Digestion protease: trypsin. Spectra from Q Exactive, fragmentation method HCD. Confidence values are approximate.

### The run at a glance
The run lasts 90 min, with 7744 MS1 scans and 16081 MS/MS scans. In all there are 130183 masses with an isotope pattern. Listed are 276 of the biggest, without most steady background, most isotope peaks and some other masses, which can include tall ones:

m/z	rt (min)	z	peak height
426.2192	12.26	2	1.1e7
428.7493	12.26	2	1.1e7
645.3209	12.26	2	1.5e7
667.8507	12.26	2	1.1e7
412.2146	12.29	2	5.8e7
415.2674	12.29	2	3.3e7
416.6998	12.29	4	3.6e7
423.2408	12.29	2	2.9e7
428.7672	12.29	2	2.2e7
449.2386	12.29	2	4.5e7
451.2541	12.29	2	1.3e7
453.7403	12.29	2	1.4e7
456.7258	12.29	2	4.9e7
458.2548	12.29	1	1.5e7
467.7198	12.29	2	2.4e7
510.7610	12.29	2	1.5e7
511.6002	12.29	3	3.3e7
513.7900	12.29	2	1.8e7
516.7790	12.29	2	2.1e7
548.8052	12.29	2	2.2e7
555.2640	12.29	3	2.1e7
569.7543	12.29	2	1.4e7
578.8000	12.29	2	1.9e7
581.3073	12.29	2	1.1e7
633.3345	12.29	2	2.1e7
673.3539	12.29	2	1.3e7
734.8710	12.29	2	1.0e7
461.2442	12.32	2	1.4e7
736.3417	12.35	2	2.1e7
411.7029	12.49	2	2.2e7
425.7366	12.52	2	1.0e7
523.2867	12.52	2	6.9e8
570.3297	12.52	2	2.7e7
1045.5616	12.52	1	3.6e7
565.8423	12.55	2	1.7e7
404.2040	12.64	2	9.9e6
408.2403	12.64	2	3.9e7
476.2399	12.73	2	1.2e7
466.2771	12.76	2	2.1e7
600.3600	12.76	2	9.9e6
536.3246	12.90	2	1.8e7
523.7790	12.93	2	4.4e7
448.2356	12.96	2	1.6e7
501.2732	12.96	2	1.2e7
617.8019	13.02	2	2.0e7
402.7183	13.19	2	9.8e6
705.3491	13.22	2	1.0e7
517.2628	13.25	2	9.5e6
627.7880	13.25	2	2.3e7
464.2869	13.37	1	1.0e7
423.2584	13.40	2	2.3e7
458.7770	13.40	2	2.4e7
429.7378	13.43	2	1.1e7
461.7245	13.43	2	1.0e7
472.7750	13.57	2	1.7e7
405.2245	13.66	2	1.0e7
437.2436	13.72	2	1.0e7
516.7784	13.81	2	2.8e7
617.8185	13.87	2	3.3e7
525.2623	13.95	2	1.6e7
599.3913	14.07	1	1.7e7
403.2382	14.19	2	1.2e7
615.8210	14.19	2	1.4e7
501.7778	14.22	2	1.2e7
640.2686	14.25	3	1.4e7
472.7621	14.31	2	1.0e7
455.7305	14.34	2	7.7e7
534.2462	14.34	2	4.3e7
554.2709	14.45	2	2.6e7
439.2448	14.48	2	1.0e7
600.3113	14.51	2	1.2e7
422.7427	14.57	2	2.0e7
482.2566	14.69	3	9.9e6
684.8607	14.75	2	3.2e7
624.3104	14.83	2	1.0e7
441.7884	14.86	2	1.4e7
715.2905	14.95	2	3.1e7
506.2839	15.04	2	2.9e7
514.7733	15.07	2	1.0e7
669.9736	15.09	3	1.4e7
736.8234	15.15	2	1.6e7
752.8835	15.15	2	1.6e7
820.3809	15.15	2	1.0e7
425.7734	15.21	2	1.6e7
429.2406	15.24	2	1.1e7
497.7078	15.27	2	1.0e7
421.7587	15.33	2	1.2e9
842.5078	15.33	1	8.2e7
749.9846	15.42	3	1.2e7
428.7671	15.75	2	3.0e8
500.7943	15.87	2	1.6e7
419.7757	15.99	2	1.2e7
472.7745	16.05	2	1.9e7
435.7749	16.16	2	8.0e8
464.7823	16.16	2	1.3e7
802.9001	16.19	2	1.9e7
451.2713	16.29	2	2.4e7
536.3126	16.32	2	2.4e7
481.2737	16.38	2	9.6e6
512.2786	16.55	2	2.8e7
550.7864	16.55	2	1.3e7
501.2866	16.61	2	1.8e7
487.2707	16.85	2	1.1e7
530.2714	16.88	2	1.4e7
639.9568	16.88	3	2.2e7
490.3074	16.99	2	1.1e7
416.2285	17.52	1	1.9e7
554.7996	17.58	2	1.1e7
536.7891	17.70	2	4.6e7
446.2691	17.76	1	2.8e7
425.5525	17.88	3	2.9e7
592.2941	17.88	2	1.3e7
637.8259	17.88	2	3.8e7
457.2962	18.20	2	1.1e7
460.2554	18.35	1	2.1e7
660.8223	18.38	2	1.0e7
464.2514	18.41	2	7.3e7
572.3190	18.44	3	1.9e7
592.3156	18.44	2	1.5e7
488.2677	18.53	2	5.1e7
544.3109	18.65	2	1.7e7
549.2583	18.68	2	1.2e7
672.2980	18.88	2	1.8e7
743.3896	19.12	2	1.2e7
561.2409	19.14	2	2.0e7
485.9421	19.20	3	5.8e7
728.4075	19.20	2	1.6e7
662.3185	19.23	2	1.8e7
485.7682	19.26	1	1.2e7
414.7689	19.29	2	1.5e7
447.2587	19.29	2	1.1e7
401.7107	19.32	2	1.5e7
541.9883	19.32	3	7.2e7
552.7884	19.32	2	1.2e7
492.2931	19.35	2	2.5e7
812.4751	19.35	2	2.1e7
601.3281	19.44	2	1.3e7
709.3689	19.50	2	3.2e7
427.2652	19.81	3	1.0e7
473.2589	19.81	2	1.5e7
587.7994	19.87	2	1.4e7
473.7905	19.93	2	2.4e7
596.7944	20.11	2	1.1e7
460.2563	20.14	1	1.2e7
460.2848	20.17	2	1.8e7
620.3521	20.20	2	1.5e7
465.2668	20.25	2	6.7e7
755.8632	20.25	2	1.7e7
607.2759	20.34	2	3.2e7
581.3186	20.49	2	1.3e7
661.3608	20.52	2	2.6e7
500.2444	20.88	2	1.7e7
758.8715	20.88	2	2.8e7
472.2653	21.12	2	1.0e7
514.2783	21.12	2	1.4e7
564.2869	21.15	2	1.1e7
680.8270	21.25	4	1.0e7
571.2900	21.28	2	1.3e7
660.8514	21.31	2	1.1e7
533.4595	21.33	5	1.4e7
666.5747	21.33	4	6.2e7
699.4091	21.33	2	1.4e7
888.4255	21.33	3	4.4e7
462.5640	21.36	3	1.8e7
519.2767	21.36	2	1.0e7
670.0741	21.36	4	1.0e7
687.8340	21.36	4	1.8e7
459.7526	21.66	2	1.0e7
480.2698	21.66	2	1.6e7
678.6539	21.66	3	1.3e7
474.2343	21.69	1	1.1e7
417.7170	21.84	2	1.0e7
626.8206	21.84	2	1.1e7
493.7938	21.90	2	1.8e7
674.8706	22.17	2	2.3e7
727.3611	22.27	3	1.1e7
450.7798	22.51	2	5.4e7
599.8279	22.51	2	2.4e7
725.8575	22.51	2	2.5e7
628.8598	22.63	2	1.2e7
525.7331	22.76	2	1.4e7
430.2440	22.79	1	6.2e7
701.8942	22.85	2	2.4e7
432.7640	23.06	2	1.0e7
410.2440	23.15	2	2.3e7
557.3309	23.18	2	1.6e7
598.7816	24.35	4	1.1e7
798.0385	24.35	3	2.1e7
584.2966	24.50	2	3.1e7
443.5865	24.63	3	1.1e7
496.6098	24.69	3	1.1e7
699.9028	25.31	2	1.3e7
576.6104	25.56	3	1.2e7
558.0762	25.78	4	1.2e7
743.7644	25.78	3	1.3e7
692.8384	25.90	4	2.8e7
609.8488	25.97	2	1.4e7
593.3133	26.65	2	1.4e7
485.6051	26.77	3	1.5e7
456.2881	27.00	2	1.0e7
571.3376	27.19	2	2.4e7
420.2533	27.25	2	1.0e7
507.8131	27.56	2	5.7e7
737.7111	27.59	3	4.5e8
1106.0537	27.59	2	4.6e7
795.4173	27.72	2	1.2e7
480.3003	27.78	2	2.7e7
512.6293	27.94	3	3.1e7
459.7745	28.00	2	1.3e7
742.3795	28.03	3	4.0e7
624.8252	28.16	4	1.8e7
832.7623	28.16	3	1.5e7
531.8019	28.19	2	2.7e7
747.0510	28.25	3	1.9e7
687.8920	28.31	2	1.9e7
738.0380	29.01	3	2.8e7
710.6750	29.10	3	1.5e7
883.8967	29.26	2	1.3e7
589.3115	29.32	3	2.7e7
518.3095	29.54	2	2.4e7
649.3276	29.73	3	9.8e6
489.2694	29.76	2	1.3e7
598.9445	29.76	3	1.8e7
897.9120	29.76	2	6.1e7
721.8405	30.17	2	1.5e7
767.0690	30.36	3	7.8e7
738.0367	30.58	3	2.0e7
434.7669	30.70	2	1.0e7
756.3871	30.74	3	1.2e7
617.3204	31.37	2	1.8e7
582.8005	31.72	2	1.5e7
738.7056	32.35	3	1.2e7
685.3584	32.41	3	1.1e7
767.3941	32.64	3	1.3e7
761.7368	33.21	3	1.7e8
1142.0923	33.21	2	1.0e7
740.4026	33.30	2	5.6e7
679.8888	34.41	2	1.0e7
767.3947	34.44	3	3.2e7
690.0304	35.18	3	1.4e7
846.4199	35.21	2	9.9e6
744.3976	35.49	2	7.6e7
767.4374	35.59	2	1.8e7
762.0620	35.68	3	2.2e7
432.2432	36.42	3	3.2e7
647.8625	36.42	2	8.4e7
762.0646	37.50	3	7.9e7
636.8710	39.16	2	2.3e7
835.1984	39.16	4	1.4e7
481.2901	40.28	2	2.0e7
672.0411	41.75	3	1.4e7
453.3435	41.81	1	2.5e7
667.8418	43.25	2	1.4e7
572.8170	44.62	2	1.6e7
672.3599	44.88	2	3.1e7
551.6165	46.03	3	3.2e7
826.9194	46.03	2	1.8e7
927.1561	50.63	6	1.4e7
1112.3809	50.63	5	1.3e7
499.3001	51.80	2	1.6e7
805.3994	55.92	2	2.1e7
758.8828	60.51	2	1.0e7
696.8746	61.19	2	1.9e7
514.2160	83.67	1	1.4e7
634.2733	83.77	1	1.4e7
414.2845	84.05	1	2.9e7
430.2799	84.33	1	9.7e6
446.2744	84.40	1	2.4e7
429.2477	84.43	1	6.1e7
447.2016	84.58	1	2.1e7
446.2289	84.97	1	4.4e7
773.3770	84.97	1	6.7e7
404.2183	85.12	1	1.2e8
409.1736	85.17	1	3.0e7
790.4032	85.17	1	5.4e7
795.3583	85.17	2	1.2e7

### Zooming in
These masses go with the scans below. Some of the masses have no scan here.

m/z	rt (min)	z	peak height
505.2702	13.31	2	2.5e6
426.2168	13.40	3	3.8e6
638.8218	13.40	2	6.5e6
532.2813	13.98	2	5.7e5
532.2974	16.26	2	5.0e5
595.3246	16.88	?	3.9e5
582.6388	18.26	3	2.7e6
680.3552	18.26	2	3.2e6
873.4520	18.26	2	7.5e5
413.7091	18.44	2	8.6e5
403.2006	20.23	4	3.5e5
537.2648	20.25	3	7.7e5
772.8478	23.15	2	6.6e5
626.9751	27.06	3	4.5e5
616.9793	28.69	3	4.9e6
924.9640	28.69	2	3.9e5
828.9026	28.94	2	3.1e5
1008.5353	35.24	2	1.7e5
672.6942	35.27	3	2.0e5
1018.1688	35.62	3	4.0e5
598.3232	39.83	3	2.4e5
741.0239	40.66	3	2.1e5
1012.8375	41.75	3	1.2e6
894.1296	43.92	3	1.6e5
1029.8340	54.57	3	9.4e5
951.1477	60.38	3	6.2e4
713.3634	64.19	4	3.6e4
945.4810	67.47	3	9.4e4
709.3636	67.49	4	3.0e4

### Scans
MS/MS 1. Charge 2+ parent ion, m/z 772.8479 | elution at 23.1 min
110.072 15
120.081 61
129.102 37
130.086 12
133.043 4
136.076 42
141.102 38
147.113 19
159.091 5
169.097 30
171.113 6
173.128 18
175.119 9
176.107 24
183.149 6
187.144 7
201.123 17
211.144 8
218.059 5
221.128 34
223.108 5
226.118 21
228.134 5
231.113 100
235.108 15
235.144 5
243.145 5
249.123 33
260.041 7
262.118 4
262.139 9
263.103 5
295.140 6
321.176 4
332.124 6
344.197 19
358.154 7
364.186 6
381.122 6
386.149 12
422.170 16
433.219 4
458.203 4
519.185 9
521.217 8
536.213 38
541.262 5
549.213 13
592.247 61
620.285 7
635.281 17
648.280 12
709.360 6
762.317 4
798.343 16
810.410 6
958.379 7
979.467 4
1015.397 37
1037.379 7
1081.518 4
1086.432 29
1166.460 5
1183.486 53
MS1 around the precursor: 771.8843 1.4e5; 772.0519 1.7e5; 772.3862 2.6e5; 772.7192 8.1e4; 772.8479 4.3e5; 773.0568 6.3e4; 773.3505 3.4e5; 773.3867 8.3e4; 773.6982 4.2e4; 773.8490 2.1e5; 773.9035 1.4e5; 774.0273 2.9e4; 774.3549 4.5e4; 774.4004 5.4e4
Best candidate: FTLPAGC[Carbamidomethyl]YVNC[Carbamidomethyl]DK
Match probability: 99%
Ions assigned: 120.081: imm(F), 129.102: y1-H2O, 130.086: y1-NH3, 133.043: imm(C(cam)), 136.076: imm(Y), 141.102: internal PA-CO, 147.113: y1, 169.097: internal PA, 183.149: internal LP-CO, 211.144: internal LP, 218.059: internal GC[Carbamidomethyl], 221.128: a2, 226.118: internal PAG, 231.113: b2-H2O, 249.123: b2, 262.139: y2, 344.197: b3-H2O, 381.122: internal GC[Carbamidomethyl]Y, 386.149: internal PAGC[Carbamidomethyl], 422.170: y3, 519.185: y4-NH3, 536.213: y4, 549.213: internal PAGC[Carbamidomethyl]Y, 592.247: y10++, 635.281: y5, 648.280: internal PAGC[Carbamidomethyl]YV, 798.343: y6, 958.379: y7, 1015.397: y8, 1086.432: y9, 1166.460: y10-NH3, 1183.486: y10

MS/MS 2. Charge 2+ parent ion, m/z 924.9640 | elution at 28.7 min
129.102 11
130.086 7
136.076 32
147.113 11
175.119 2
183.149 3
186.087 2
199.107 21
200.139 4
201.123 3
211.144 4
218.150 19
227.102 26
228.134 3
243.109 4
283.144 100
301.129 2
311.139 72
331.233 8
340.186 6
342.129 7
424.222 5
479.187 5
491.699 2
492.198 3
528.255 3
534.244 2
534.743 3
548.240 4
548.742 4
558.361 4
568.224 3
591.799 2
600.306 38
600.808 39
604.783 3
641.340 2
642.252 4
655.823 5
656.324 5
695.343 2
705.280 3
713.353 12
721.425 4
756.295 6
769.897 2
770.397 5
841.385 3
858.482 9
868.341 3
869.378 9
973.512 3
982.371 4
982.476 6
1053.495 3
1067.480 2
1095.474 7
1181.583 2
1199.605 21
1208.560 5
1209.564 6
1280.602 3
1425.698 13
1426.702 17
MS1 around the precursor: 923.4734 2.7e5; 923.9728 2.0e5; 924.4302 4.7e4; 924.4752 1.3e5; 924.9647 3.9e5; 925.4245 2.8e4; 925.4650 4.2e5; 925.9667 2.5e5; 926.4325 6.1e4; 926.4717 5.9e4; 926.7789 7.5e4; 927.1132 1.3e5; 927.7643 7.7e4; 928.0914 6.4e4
Best candidate: FYLPEPEDHYNIIAK
Match probability: 99%
Ions assigned: 129.102: y1-H2O, 130.086: y1-NH3, 136.076: imm(Y), 147.113: y1, 183.149: internal LP-CO, 199.107: internal PE-CO, 200.139: y2-H2O, 201.123: y2-NH3, 211.144: internal LP, 218.150: y2, 227.102: internal PE, 228.134: internal NI, 283.144: a2, 301.129: internal HY, 311.139: b2, 331.233: y3, 340.186: internal LPE, 342.129: internal PED, 424.222: b3, 479.187: internal PEDH, 528.255: internal HYNI, 558.361: y5, 568.224: internal PEPED, 600.306: y10++, 600.808: y10++ 13C, 642.252: internal PEDHY, 655.823: y11-H2O++, 656.324: y11-H2O++ 13C, 705.280: internal PEPEDH, 713.353: y12++, 721.425: y6, 756.295: internal PEDHYN, 769.897: y13++, 858.482: y7, 973.512: y8, 1181.583: y10-H2O, 1199.605: y10, 1425.698: y12, 1426.702: y12 13C

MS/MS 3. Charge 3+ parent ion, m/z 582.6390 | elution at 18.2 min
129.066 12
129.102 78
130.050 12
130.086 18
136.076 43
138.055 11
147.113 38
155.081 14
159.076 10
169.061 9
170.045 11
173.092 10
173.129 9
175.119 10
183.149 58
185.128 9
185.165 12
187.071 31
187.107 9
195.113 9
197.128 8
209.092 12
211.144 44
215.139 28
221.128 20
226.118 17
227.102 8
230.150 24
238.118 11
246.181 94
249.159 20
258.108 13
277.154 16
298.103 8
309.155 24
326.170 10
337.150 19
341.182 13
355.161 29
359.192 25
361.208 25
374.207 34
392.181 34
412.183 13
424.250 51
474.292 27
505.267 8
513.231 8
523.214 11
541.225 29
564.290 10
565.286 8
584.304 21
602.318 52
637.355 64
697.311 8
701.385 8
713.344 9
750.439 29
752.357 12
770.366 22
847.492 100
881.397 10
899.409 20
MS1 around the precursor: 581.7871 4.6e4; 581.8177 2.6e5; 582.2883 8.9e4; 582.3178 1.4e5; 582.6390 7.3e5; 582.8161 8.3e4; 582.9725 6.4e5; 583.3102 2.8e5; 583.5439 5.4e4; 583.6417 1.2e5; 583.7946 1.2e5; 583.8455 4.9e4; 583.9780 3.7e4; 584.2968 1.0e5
Best candidate: TKEPGAEGEPLYLDVK
Match probability: 99%
Ions assigned: 129.066: internal GA, 129.102: y1-H2O, 130.086: y1-NH3, 136.076: imm(Y), 147.113: y1, 155.081: internal PG, 159.076: internal EG-CO, 169.061: internal EG-H2O, 183.149: internal PL-CO, 187.071: internal EG, 209.092: internal EP-H2O, 211.144: internal PL, 226.118: internal PGA, 227.102: internal EP, 230.150: b2, 246.181: y2, 249.159: internal LY-CO, 258.108: internal GAE, 277.154: internal LY, 341.182: b3-H2O, 355.161: internal EPGA, 359.192: b3, 361.208: y3, 374.207: internal PLY, 392.181: internal YLD, 412.183: internal PGAEG, 424.250: y7++, 474.292: y4, 505.267: internal LYLD, 541.225: internal PGAEGE, 584.304: b6, 602.318: internal PLYLD, 637.355: y5, 701.385: internal PLYLDV, 713.344: b7, 750.439: y6, 752.357: b8-H2O, 770.366: b8, 847.492: y7, 881.397: b9-H2O, 899.409: b9

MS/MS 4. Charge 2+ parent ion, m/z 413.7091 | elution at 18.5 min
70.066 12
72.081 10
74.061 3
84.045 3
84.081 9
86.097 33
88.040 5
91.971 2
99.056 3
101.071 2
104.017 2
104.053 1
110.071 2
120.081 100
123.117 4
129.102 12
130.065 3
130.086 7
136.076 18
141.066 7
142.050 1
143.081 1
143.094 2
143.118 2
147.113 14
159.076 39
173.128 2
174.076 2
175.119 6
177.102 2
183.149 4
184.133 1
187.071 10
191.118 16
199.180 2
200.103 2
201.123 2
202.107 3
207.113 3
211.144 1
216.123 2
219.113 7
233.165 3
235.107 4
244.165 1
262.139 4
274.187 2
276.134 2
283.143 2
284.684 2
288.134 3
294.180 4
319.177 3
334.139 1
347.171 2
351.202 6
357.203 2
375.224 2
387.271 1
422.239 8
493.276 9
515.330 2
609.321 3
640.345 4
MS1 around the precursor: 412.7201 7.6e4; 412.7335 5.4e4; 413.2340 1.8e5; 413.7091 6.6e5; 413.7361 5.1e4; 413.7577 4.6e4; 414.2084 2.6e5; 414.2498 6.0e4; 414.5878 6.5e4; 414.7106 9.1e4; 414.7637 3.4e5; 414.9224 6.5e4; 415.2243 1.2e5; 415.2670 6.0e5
Best candidate: unidentified

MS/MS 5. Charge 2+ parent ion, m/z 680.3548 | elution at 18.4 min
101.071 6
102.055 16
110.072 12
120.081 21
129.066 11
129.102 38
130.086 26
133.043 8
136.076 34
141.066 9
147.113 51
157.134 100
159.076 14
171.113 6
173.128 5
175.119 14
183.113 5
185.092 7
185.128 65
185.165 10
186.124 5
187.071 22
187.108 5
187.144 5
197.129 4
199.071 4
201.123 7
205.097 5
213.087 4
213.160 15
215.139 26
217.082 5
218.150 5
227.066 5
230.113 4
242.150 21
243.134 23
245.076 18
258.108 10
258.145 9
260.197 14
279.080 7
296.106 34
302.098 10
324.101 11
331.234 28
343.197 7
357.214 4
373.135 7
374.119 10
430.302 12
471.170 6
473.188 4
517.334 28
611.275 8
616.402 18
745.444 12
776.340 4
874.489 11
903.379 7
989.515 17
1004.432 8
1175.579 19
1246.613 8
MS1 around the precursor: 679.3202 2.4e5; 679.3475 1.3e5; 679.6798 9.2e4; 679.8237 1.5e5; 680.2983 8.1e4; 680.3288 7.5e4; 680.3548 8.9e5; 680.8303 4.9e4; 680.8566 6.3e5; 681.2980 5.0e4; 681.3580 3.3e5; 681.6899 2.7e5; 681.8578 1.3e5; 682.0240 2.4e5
Best candidate: LAGEDEEVSVAIK
Match probability: 99%
Ions assigned: 101.071: internal AG-CO, 102.055: imm(E), 129.066: internal AG, 129.102: y1-H2O, 130.086: y1-NH3, 147.113: y1, 157.134: a2, 159.076: internal GE-CO, 171.113: internal VA, 185.128: b2, 187.071: internal GE, 187.108: internal VS, 217.082: internal ED-CO, 227.066: internal ED-H2O, 242.150: b3, 245.076: internal ED, 258.108: internal AGE, 258.145: internal SVA, 260.197: y2, 302.098: internal GED, 331.234: y3, 357.214: internal VSVA, 373.135: internal AGED, 374.119: internal EDE, 430.302: y4, 473.188: internal DEEV, 517.334: y5, 616.402: y6, 745.444: y7, 874.489: y8, 989.515: y9, 1175.579: y11, 1246.613: y12

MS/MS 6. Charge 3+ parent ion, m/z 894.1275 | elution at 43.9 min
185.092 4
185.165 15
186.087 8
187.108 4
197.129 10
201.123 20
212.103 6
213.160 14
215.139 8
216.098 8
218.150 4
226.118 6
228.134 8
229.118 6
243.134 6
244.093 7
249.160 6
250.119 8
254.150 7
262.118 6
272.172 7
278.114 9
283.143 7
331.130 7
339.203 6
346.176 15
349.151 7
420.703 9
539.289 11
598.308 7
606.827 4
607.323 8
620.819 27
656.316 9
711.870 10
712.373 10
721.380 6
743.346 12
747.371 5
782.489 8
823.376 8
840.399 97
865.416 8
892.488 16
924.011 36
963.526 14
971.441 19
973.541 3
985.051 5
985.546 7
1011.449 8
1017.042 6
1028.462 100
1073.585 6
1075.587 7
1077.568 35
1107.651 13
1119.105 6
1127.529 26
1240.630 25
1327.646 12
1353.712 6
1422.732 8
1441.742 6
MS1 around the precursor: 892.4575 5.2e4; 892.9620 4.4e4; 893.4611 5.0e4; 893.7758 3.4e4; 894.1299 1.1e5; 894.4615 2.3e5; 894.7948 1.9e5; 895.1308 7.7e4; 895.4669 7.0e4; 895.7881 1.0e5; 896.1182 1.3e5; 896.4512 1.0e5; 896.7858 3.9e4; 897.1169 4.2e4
Best candidate: IVSLHENVANYISLVGMPSYGNFR
Match probability: 98%
Ions assigned: 185.092: internal PS, 185.165: a2, 186.087: internal AN, 187.108: internal VS, 201.123: internal SL, 213.160: b2, 216.098: internal EN-CO, 244.093: internal EN, 250.119: internal NY-CO, 262.118: internal NF, 278.114: internal NY, 349.151: internal ANY, 420.703: y7++, 539.289: b10++, 620.819: b11++, 656.316: y5, 711.870: b13-H2O++, 712.373: b13-H2O++ 13C, 743.346: y6, 823.376: y7-NH3, 840.399: y7, 892.488: b8, 963.526: b9, 971.441: y8, 1028.462: y9, 1077.568: b10, 1127.529: y10, 1240.630: b11, 1327.646: y12, 1353.712: b12, 1422.732: b13-H2O

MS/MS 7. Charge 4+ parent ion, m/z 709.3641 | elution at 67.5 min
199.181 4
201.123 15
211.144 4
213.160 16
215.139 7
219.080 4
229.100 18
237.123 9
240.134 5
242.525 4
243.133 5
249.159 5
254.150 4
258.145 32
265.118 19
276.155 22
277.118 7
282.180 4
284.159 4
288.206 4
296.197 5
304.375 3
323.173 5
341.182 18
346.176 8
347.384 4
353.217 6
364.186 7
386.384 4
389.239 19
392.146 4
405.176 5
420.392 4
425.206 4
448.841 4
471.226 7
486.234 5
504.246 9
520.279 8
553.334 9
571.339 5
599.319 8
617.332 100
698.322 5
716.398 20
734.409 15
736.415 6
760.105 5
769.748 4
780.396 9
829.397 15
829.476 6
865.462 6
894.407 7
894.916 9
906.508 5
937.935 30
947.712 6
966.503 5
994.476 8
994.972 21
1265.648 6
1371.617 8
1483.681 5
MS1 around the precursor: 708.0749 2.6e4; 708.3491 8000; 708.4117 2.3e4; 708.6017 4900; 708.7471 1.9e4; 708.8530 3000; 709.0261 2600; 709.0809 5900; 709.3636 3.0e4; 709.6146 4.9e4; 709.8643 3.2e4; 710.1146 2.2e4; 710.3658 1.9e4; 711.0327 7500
Best candidate: VISAVTYIISMFEDDKELYPMIEK
Match probability: 99%
Ions assigned: 201.123: internal IS, 213.160: b2, 215.139: internal EL-CO, 219.080: internal SM, 229.100: internal PM, 237.123: internal TY-CO, 243.133: internal EL, 258.145: y2-H2O, 265.118: internal TY, 276.155: y2, 277.118: internal FE, 282.180: b3-H2O, 346.176: internal VTY-H2O, 353.217: b4-H2O, 364.186: internal VTY, 389.239: y3, 392.146: internal FED, 471.226: internal PMIE, 520.279: y4, 553.334: b6-H2O, 571.339: b6, 599.319: y5-H2O, 617.332: y5, 716.398: b7-H2O, 734.409: b7, 780.396: y6, 829.476: b8-H2O, 894.407: y14++, 894.916: y14++ 13C, 937.935: y15++, 994.476: y16++, 1265.648: y10

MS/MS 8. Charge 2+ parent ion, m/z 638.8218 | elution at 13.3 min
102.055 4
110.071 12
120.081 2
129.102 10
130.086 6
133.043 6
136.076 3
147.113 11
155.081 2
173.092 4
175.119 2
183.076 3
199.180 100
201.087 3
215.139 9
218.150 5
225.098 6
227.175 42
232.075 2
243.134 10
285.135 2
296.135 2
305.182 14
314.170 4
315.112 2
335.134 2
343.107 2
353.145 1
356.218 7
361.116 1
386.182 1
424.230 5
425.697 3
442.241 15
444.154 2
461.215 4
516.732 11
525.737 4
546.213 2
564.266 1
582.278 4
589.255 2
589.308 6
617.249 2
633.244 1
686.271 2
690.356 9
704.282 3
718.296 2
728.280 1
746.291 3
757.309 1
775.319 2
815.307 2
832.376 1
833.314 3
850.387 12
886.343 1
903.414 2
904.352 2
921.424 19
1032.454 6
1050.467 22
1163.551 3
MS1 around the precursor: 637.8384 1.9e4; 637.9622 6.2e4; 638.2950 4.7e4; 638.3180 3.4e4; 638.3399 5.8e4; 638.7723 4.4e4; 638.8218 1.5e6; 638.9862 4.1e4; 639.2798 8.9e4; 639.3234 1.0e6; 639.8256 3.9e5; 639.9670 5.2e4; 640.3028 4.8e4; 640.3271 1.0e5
Best candidate: LLEAC[Carbamidomethyl]TFHSAK
Match probability: 99%
Ions assigned: 102.055: imm(E), 110.071: imm(H), 120.081: imm(F), 129.102: y1-H2O, 130.086: y1-NH3, 133.043: imm(C(cam)), 147.113: y1, 173.092: internal EA-CO, 183.076: internal EA-H2O, 199.180: a2, 201.087: internal EA, 215.139: internal LE-CO, 218.150: y2, 225.098: internal HS, 227.175: b2, 232.075: internal AC[Carbamidomethyl], 243.134: internal LE, 285.135: internal FH, 296.135: internal HSA, 305.182: y3, 314.170: internal LEA, 343.107: internal EAC[Carbamidomethyl]-H2O, 356.218: b3, 361.116: internal EAC[Carbamidomethyl], 386.182: internal TFH, 424.230: y4-H2O, 425.697: y7++, 442.241: y4, 461.215: y8++, 516.732: y9-H2O++, 525.737: y9++, 546.213: internal C[Carbamidomethyl]TFH, 582.278: y10++, 589.308: y5, 690.356: y6, 832.376: y7-H2O, 850.387: y7, 903.414: y8-H2O, 921.424: y8, 1032.454: y9-H2O, 1050.467: y9, 1163.551: y10

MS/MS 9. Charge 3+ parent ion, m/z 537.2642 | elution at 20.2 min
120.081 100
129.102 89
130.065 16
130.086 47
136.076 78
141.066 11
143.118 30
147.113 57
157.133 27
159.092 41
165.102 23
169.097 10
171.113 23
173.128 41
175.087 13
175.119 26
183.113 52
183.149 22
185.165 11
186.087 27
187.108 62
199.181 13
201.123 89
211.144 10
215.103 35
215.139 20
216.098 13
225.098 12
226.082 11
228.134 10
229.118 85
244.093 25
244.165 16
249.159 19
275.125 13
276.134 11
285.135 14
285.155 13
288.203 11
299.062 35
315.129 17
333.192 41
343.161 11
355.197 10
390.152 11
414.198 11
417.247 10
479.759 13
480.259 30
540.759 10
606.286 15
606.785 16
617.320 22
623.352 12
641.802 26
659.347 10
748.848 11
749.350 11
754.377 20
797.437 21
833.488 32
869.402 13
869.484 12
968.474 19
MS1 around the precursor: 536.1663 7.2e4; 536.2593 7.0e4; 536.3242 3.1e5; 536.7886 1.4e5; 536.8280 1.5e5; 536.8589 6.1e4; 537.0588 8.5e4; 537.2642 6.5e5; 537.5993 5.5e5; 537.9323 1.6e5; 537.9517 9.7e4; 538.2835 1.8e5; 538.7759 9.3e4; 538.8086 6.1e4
Best candidate: LDVANEVDHHFWK
Match probability: 99%
Ions assigned: 120.081: imm(F), 129.102: y1-H2O, 130.086: y1-NH3, 147.113: y1, 159.092: imm(W), 201.123: a2, 229.118: b2, 285.155: internal VAN, 315.129: internal ANE, 333.192: y2, 343.161: internal NEV, 390.152: internal DHH, 414.198: internal VANE, 480.259: y3, 606.286: y9++, 606.785: y9++ 13C, 617.320: y4, 641.802: y10++, 748.848: y12++, 749.350: y12++ 13C, 754.377: y5, 869.402: y6, 968.474: y7

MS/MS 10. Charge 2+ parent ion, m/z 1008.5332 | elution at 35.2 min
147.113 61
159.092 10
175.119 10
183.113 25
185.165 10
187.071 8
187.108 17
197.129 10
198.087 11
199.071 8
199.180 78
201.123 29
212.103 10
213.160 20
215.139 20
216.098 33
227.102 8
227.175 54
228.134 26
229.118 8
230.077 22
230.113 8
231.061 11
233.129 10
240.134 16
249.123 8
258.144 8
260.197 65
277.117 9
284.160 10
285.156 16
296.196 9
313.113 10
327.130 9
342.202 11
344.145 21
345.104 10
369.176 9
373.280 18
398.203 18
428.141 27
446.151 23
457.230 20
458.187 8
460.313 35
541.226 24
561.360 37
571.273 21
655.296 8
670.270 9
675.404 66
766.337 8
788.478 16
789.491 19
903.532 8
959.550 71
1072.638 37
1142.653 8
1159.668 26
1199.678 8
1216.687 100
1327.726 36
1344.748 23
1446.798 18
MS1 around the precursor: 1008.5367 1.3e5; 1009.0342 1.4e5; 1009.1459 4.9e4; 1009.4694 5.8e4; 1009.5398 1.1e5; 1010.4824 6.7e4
Best candidate: LLDDNTQGSLGNLNTSLLK
Match probability: 99%
Ions assigned: 147.113: y1, 183.113: internal SL-H2O, 198.087: internal NT-H2O, 199.180: a2, 201.123: internal SL, 212.103: internal TQ-H2O, 216.098: internal NT, 227.175: b2, 228.134: internal NL, 229.118: internal LD, 230.077: internal DN, 230.113: internal TQ, 231.061: internal DD, 240.134: internal GSL-H2O, 258.144: internal GSL, 260.197: y2, 285.156: internal LGN, 342.202: b3, 344.145: internal LDD, 345.104: internal DDN, 373.280: y3, 446.151: internal DDNT, 457.230: b4, 458.187: internal LDDN, 460.313: y4, 561.360: y5, 571.273: b5, 655.296: b6-NH3, 675.404: y6, 959.550: y9, 1072.638: y10, 1159.668: y11, 1216.687: y12, 1327.726: y13-NH3, 1344.748: y13

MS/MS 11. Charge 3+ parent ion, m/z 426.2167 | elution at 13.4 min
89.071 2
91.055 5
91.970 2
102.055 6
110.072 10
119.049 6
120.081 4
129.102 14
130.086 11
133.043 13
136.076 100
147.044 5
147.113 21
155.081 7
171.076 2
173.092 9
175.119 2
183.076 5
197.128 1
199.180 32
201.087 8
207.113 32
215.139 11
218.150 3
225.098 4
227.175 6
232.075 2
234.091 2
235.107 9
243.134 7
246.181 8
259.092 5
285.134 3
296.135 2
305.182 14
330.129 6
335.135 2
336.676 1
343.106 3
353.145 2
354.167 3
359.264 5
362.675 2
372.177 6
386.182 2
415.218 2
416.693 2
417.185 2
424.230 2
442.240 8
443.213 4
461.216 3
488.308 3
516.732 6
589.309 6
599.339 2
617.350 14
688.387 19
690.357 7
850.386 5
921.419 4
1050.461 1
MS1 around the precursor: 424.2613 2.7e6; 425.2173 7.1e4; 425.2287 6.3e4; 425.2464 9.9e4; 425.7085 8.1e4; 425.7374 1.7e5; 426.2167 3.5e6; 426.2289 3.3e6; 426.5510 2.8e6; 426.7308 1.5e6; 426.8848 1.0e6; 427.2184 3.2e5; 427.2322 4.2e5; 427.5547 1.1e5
The same neutral mass as scan 8, at another charge and at about the same time. Recurring here: scan 8's y3, y4, y5, y6, y7, y8, y8++ and y9.
Best candidate: LLEAC[Carbamidomethyl]TFHSAK
Match probability: 99%
Ions assigned: 102.055: imm(E), 110.072: imm(H), 120.081: imm(F), 129.102: y1-H2O, 130.086: y1-NH3, 133.043: imm(C(cam)), 147.113: y1, 199.180: a2, 218.150: y2, 227.175: b2, 296.135: internal HSA, 305.182: y3, 336.676: y6-H2O++, 386.182: internal TFH, 416.693: y7-H2O++, 417.185: y7-NH3++, 424.230: y4-H2O, 442.240: y4, 461.216: y8++, 516.732: y9-H2O++, 589.309: y5, 690.357: y6, 850.386: y7, 921.419: y8, 1050.461: y9

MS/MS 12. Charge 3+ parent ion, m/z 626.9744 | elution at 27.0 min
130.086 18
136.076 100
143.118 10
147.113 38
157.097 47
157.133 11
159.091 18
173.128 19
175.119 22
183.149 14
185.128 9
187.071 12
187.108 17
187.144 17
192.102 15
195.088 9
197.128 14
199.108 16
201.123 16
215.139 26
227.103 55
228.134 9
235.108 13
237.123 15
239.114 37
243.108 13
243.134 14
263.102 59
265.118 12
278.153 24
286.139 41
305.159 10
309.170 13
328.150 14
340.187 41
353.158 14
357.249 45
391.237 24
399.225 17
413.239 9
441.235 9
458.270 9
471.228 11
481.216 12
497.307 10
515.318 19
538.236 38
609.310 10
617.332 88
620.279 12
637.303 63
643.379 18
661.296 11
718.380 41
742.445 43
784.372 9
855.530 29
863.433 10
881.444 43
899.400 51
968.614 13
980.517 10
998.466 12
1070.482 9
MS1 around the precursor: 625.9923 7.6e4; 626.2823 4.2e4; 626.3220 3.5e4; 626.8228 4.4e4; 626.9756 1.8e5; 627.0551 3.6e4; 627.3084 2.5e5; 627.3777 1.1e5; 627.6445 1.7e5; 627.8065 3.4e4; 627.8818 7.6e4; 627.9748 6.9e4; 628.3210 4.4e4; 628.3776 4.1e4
Best candidate: THNQGVFDVYTPEIMK
Match probability: 99%
Ions assigned: 130.086: y1-NH3, 136.076: imm(Y), 147.113: y1, 157.097: internal GV, 199.108: internal TP, 215.139: internal EI-CO, 227.103: internal PE, 235.108: internal FD-CO, 237.123: internal YT-CO, 239.114: b2, 243.108: internal NQ, 243.134: internal EI, 263.102: internal FD, 265.118: internal YT, 278.153: y2, 309.170: y5++, 328.150: internal TPE, 340.187: internal PEI, 353.158: b3, 391.237: y3, 441.235: internal TPEI, 471.228: internal PEIM, 481.216: b4, 538.236: b5, 609.310: a6, 617.332: y5, 620.279: b6-NH3, 637.303: b6, 718.380: y6, 784.372: b7, 863.433: y7-H2O, 881.444: y7, 899.400: b8, 980.517: y8, 998.466: b9

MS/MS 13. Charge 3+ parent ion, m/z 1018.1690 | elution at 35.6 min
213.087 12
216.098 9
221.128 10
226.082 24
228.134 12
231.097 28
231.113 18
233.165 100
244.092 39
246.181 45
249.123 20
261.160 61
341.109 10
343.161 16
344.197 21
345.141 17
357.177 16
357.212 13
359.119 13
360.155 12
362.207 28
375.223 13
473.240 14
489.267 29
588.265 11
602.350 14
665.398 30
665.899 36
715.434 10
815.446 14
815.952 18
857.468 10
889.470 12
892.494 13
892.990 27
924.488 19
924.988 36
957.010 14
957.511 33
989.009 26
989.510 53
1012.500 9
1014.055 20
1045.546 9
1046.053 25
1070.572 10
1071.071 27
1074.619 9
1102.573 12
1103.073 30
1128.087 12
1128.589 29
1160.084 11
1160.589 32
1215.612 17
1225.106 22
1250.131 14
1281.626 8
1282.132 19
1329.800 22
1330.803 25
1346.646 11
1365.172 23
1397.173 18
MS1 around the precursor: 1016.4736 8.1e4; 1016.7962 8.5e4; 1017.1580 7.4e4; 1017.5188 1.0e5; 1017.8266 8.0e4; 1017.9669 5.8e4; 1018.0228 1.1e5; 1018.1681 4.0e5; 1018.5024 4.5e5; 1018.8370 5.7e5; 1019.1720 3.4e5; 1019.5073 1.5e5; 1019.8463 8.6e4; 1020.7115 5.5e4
Best candidate: IFTENEDNLEAM[Oxidation]NADVRPYVLINEVK
Match probability: 99%
Ions assigned: 233.165: a2, 246.181: y2, 261.160: b2, 341.109: internal NED-H2O, 343.161: internal DNL, 344.197: b3-H2O, 345.141: internal TEN, 357.177: internal NLE, 357.212: y3-H2O, 359.119: internal NED, 362.207: b3, 375.223: y3, 473.240: b4-H2O, 489.267: y4, 588.265: b5-NH3, 602.350: y5, 665.398: y11++, 665.899: y11++ 13C, 715.434: y6, 815.446: y14++, 815.952: y14++ 13C, 924.488: y16++, 924.988: y16++ 13C, 957.010: y17-CH4SO++, 989.009: y17++, 989.510: y17++ 13C, 1012.500: precursor-NH3+++, 1045.546: y18++, 1070.572: y19-CH4SO++, 1074.619: y9, 1102.573: y19++, 1103.073: y19++ 13C, 1128.087: y20-CH4SO++, 1128.589: y20-CH4SO++ 13C, 1160.084: y20++, 1215.612: y21-H2O++, 1281.626: y22++, 1282.132: y22++ 13C

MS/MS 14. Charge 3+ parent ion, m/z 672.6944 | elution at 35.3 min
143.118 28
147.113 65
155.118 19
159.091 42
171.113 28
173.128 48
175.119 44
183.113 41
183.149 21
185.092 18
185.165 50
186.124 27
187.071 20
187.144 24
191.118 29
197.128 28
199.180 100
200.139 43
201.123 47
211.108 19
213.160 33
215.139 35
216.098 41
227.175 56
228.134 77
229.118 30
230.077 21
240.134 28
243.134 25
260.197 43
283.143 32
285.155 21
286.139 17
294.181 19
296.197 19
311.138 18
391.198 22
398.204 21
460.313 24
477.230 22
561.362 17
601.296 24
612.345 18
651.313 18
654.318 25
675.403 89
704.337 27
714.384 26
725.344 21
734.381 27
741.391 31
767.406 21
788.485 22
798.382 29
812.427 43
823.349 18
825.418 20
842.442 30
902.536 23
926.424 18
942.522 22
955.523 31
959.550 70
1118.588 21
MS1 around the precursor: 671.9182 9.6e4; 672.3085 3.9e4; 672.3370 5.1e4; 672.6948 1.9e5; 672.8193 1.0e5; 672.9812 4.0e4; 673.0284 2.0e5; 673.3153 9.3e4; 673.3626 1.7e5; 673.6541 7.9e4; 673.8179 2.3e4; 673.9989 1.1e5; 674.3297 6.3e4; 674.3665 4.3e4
The same neutral mass as scan 10, in a different charge state and at about the same time. The peaks in common include scan 10's b2, y1, y2, y4, y5, y6 and y9.
Best candidate: LLDDNTQGSLGNLNTSLLK
Match probability: 99%
Ions assigned: 147.113: y1, 187.144: y3++, 199.180: a2, 227.175: b2, 260.197: y2, 285.155: internal LGN, 460.313: y4, 561.362: y5, 675.403: y6, 788.485: y7, 902.536: y8, 926.424: b9-H2O, 942.522: y9-NH3, 959.550: y9

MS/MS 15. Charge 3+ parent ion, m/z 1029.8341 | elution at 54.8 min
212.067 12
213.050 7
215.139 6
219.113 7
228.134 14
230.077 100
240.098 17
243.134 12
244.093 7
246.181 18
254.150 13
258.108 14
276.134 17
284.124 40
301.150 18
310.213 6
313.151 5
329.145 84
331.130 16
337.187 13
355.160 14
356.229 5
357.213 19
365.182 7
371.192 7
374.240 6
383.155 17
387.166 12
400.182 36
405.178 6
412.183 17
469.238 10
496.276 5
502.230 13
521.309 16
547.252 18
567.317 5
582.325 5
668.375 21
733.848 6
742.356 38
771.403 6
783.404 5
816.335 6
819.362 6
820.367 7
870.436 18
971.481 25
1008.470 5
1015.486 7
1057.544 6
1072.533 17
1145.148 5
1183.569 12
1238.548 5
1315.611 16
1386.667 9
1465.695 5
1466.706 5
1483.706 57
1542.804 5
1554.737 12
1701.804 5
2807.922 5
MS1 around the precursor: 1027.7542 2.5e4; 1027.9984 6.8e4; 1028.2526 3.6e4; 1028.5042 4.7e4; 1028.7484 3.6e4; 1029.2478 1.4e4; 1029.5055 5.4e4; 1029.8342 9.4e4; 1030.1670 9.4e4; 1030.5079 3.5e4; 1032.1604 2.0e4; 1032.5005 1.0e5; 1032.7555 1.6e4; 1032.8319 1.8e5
Best candidate: DNVAFSQGPVIEQFAPADQTTSDFFQVK picked at isotope +1
Match probability: 95%
Ions assigned: 212.067: b2-H2O, 213.050: b2-NH3, 215.139: internal IE-CO, 219.113: internal AF, 228.134: internal QV, 230.077: b2, 240.098: internal EQ-H2O, 243.134: internal IE, 244.093: internal DQ, 246.181: y2, 254.150: internal GPV, 258.108: internal EQ, 276.134: internal QF, 284.124: internal PAD, 301.150: a3, 310.213: internal PVI, 329.145: b3, 355.160: internal APAD, 356.229: y3-H2O, 357.213: y3-NH3, 371.192: internal IEQ, 374.240: y3, 383.155: b4-NH3, 387.166: internal EQF-H2O, 400.182: b4, 405.178: internal EQF, 412.183: internal PADQ, 521.309: y4, 547.252: b5, 567.317: internal PVIEQ, 668.375: y5, 733.848: y13-NH3++, 742.356: y13++, 783.404: y6, 819.362: b8, 820.367: b8 13C, 870.436: y7, 971.481: y8, 1015.486: b10, 1072.533: y9, 1183.569: y10-NH3, 1315.611: y11, 1465.695: y13-H2O, 1466.706: y13-H2O 13C, 1483.706: y13, 1554.737: y14, 1701.804: y15

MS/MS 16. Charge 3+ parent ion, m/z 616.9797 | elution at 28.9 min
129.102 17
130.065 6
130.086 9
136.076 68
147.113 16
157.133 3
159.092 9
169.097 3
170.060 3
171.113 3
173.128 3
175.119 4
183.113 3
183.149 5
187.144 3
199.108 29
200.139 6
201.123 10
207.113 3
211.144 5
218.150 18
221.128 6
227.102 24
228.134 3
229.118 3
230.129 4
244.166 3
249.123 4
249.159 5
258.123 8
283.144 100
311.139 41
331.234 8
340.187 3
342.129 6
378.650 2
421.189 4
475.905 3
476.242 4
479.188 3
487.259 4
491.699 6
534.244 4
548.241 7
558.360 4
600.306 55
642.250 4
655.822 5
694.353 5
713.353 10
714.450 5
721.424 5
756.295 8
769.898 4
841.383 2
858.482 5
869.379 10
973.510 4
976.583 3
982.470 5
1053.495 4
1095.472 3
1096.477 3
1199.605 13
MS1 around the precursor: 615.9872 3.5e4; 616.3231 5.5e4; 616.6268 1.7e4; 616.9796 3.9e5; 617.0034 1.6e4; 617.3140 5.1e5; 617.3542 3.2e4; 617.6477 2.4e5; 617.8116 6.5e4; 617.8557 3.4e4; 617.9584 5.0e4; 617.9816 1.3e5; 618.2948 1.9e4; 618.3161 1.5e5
Same neutral mass as scan 2, at another charge and at about the same time. Recurring here: scan 2's y5, y6, y7, y8, y10, y10++, y12++ and y13++.
Best candidate: FYLPEPEDHYNIIAK
Match probability: 99%
Ions assigned: 129.102: y1-H2O, 130.086: y1-NH3, 136.076: imm(Y), 147.113: y1, 183.149: internal LP-CO, 199.108: internal PE-CO, 200.139: y2-H2O, 201.123: y2-NH3, 211.144: internal LP, 218.150: y2, 227.102: internal PE, 228.134: internal NI, 283.144: a2, 311.139: b2, 331.234: y3, 340.187: internal LPE, 342.129: internal PED, 475.905: y12+++, 476.242: y12+++ 13C, 479.188: internal PEDH, 487.259: y8++, 558.360: y5, 600.306: y10++, 642.250: internal PEDHY, 655.822: y11-H2O++, 713.353: y12++, 721.424: y6, 756.295: internal PEDHYN, 769.898: y13++, 858.482: y7, 973.510: y8, 1199.605: y10

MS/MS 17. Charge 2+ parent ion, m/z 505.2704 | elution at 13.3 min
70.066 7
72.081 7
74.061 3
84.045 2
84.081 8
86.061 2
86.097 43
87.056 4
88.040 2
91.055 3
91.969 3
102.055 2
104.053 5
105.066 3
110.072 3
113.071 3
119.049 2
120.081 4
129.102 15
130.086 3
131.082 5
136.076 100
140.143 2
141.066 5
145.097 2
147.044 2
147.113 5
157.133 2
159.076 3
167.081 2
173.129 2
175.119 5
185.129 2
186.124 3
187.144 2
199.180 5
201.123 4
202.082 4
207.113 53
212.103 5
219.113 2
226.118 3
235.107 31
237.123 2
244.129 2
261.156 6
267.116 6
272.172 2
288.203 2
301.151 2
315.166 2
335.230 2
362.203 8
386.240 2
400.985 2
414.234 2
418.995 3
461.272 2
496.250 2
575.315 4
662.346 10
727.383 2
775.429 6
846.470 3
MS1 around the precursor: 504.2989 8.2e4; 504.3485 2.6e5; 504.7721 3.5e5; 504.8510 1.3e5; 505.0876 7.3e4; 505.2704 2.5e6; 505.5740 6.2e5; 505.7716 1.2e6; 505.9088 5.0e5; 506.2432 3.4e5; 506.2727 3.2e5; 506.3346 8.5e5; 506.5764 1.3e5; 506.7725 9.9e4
Best candidate: YALSNVTNK
Match probability: 99%
Ions assigned: 72.081: imm(V), 74.061: imm(T), 84.081: imm(K-NH3), 86.097: imm(L/I), 87.056: imm(N), 129.102: y1-H2O, 130.086: y1-NH3, 136.076: imm(Y), 147.113: y1, 157.133: internal AL-CO, 173.129: internal LS-CO, 185.129: internal AL, 201.123: internal LS, 202.082: internal SN, 207.113: a2, 235.107: b2, 244.129: y2-NH3, 261.156: y2, 301.151: internal SNV, 315.166: internal LSN, 362.203: y3, 414.234: internal LSNV, 461.272: y4, 575.315: y5, 662.346: y6, 775.429: y7, 846.470: y8

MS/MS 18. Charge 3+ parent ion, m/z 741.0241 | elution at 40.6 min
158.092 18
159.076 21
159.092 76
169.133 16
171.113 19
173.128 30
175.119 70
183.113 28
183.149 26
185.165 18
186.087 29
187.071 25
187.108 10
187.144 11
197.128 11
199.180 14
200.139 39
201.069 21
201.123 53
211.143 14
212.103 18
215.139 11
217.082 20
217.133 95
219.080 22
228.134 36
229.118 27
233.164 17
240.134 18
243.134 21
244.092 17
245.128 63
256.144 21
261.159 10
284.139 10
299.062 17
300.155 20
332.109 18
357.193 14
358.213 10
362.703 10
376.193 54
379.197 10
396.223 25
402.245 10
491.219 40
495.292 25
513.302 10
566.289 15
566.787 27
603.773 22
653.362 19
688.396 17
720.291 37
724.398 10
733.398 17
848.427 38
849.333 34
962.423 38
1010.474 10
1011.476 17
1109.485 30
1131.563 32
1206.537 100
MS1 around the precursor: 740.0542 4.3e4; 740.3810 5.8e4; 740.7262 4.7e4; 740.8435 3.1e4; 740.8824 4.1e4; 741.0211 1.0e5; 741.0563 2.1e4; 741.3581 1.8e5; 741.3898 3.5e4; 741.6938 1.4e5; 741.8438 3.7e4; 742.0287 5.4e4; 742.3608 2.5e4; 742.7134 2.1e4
Best candidate: QVVSVASAC[Carbamidomethyl]IPFLENDDSNR
Match probability: 99%
Ions assigned: 158.092: y1-NH3, 175.119: y1, 200.139: a2, 228.134: b2, 358.213: internal IPF, 376.193: y3, 396.223: b4-H2O, 491.219: y4, 495.292: b5-H2O, 513.302: b5, 603.773: y10++, 653.362: b7-H2O, 720.291: y6, 724.398: b8-H2O, 849.333: y7, 962.423: y8, 1109.485: y9, 1206.537: y10

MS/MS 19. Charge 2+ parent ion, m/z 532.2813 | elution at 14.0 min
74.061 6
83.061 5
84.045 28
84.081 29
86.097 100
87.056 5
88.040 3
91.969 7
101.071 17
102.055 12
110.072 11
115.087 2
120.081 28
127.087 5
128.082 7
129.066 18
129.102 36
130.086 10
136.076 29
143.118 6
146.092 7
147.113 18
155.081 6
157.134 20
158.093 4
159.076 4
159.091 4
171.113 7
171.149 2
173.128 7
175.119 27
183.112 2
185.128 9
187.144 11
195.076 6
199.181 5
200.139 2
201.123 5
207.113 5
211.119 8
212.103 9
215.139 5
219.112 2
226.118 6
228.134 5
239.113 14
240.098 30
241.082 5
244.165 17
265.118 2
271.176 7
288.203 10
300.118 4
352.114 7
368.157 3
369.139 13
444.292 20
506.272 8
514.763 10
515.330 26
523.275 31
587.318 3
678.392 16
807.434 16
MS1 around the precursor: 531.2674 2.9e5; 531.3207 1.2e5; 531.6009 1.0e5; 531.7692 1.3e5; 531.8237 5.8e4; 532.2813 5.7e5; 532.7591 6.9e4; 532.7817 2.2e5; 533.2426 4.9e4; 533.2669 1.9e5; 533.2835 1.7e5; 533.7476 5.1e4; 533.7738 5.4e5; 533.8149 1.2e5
Best candidate: QQEYAGVIR
Match probability: 99%
Ions assigned: 84.045: imm(E-H2O), 86.097: imm(L/I), 101.071: a1, 102.055: imm(E), 129.066: internal AG, 136.076: imm(Y), 158.093: y1-NH3, 175.119: y1, 228.134: internal AGV, 239.113: b2-H2O, 240.098: b2-NH3, 271.176: y2-NH3, 288.203: y2, 368.157: b3-H2O, 369.139: b3-NH3, 444.292: y4, 515.330: y5, 523.275: precursor-H2O++, 678.392: y6, 807.434: y7

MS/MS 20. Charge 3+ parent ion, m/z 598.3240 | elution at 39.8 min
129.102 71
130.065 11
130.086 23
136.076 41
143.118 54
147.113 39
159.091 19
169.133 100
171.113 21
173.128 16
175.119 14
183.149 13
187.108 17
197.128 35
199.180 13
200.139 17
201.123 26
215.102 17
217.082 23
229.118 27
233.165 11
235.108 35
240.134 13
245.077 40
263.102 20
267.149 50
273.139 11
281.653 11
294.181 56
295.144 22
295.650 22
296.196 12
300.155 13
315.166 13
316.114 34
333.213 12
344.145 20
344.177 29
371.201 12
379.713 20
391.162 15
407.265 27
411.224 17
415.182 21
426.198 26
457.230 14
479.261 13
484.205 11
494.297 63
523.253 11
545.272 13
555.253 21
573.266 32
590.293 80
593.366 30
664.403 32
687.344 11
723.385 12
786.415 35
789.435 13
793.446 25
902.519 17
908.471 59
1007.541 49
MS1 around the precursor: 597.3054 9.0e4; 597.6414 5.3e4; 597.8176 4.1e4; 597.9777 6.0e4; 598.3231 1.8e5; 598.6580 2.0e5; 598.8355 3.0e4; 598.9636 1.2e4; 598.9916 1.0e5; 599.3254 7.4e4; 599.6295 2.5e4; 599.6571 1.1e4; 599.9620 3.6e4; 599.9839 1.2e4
Best candidate: AKDFQPVVDEAVSLFK
Match probability: 99%
Ions assigned: 129.102: y1-H2O, 130.086: y1-NH3, 147.113: y1, 200.139: b2, 294.181: y2, 295.650: b5++, 296.196: internal PVV, 300.155: internal EAV, 315.166: b3, 316.114: internal DEA, 344.145: internal VDE, 344.177: b6++, 391.162: internal DFQ, 407.265: y3, 411.224: internal PVVD, 415.182: internal VDEA, 494.297: y4, 573.266: b5-NH3, 590.293: b5, 593.366: y5, 664.403: y6, 687.344: b6, 786.415: b7, 793.446: y7, 908.471: y8, 1007.541: y9

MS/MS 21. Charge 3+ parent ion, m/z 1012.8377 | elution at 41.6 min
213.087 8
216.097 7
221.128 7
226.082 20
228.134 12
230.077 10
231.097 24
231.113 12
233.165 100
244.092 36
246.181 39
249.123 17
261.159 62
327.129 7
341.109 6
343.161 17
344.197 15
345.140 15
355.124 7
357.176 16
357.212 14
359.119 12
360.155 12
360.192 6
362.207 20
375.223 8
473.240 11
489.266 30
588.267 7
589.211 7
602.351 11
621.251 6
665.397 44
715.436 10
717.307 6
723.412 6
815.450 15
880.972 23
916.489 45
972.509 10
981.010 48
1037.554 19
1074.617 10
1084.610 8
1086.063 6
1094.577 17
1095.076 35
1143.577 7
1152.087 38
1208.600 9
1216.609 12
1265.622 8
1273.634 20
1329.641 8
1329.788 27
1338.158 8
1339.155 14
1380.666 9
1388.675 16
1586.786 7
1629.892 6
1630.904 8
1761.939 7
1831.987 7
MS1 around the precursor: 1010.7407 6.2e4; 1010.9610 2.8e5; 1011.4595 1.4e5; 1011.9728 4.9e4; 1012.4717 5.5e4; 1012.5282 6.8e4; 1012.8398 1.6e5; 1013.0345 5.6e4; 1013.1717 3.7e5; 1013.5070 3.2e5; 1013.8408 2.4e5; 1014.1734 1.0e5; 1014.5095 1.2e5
Relative to scan 13, the neutral mass is about 15.99 Da lighter. The peaks in common include scan 13's y2, y3, y4, y5, y6, y9, y11++ and y14++. Moved by the same mass, divided by the ion's charge: scan 13's y16++ to 916.489, y17++ to 981.010, y18++ to 1037.554, y19++ to 1094.577, y20++ to 1152.087.
Best candidate: IFTENEDNLEAMNADVRPYVLINEVK
Match probability: 99%
Ions assigned: 213.087: internal TE-H2O, 216.097: internal EN-CO, 221.128: internal FT-CO, 226.082: internal EN-H2O, 228.134: internal NL, 230.077: internal DN, 231.097: internal TE, 231.113: internal FT-H2O, 233.165: a2, 244.092: internal EN, 246.181: y2, 249.123: internal FT, 261.159: b2, 327.129: internal TEN-H2O, 341.109: internal NED-H2O, 343.161: internal DNL, 344.197: b3-H2O, 345.140: internal TEN, 357.176: internal NLE, 357.212: y3-H2O, 359.119: internal NED, 360.192: internal PYV, 362.207: b3, 375.223: y3, 473.240: b4-H2O, 489.266: y4, 588.267: b5-NH3, 602.351: y5, 665.397: y11++, 715.436: y6, 717.307: b6-NH3, 815.450: y14++, 880.972: y15++, 916.489: y16++, 981.010: y17++, 1037.554: y18++, 1074.617: y9, 1086.063: y19-NH3++, 1094.577: y19++, 1095.076: y19++ 13C, 1143.577: y20-NH3++, 1152.087: y20++, 1216.609: y21++, 1265.622: b22-H2O++, 1273.634: y22++, 1329.641: y23-NH3++, 1329.788: y11, 1338.158: y23++, 1388.675: y24++, 1629.892: y14, 1630.904: y14 13C, 1831.987: y16

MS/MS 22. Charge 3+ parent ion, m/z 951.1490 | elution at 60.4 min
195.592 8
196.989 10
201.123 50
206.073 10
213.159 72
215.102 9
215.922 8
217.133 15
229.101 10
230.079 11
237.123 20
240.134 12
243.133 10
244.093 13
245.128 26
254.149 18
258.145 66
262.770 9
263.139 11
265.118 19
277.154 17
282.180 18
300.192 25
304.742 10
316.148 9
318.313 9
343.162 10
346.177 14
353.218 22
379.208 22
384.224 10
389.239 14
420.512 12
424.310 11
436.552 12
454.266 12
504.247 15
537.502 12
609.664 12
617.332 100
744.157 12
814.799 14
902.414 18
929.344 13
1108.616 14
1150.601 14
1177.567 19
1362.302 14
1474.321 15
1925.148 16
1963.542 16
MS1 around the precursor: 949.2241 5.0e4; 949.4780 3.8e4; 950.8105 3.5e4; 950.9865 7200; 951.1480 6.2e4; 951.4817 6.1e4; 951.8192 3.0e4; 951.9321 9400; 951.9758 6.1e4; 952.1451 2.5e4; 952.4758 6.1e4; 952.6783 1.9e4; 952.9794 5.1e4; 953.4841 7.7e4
Best candidate: VISAVTYIISM[Oxidation]FEDDKELYPMIEK picked at isotope +1
Match probability: 90%
Ions assigned: 213.159: b2, 258.145: y2-H2O, 282.180: b3-H2O, 300.192: b3, 353.218: b4-H2O, 389.239: y3, 617.332: y5, 902.414: y14++

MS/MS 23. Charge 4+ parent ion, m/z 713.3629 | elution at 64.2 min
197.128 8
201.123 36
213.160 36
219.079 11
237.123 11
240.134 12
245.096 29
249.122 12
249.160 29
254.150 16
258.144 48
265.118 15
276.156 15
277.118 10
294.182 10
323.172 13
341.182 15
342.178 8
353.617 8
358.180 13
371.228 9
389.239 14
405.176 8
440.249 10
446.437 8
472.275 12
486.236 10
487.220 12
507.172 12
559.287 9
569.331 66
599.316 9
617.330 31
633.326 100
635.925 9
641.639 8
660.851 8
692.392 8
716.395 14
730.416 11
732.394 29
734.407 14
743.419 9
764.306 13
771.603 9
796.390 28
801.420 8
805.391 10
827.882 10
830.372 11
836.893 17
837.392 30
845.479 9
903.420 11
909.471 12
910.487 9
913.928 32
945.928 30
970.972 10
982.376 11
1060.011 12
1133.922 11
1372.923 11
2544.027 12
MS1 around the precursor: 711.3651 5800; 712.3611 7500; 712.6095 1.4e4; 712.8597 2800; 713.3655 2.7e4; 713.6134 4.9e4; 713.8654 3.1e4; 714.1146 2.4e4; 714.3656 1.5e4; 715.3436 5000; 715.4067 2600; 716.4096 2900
Compared with scan 7, this peptide measures about 16.00 Da heavier. The peaks in common include scan 7's b2, b7, y2 and y3. Moved by the same mass, divided by the ion's charge: scan 7's y5 to 633.326, y6 to 796.390, y15++ to 945.928.
Best candidate: VISAVTYIISMFEDDKELYPM[Oxidation]IEK
Match probability: 90%
Ions assigned: 213.160: b2, 258.144: y2-H2O, 276.156: y2, 358.180: internal PM[Oxidation]I, 371.228: b4, 389.239: y3, 472.275: y4-CH4SO, 487.220: internal PM[Oxidation]IE, 507.172: internal FEDD, 569.331: y5-CH4SO, 633.326: y5, 716.395: b7-H2O, 732.394: y6-CH4SO, 734.407: b7, 796.390: y6, 827.882: y13-H2O++, 836.893: y13++, 837.392: y13++ 13C, 845.479: y7-CH4SO, 909.471: y7, 913.928: y15-CH4SO++, 945.928: y15++

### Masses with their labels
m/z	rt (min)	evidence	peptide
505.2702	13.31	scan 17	YALSNVTNK
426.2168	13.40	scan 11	LLEAC[Carbamidomethyl]TFHSAK
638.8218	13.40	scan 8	LLEAC[Carbamidomethyl]TFHSAK
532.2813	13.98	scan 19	QQEYAGVIR
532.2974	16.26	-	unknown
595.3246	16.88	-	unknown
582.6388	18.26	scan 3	TKEPGAEGEPLYLDVK
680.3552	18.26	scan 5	LAGEDEEVSVAIK
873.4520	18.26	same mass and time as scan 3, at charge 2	TKEPGAEGEPLYLDVK
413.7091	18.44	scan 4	unknown
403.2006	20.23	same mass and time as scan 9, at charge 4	LDVANEVDHHFWK
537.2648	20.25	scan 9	LDVANEVDHHFWK
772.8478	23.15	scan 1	FTLPAGC[Carbamidomethyl]YVNC[Carbamidomethyl]DK
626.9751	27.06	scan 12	THNQGVFDVYTPEIMK
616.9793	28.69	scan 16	FYLPEPEDHYNIIAK
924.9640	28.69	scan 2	FYLPEPEDHYNIIAK
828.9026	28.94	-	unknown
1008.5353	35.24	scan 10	LLDDNTQGSLGNLNTSLLK
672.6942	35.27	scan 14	LLDDNTQGSLGNLNTSLLK
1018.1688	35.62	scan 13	IFTENEDNLEAM[Oxidation]NADVRPYVLINEVK
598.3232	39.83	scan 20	AKDFQPVVDEAVSLFK
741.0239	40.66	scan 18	QVVSVASAC[Carbamidomethyl]IPFLENDDSNR
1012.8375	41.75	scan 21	IFTENEDNLEAMNADVRPYVLINEVK
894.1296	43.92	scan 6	IVSLHENVANYISLVGMPSYGNFR
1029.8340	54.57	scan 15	DNVAFSQGPVIEQFAPADQTTSDFFQVK picked at isotope +1
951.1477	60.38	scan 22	VISAVTYIISM[Oxidation]FEDDKELYPMIEK picked at isotope +1
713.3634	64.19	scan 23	VISAVTYIISMFEDDKELYPM[Oxidation]IEK
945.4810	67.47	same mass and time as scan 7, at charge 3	VISAVTYIISMFEDDKELYPMIEK
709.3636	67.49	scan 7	VISAVTYIISMFEDDKELYPMIEK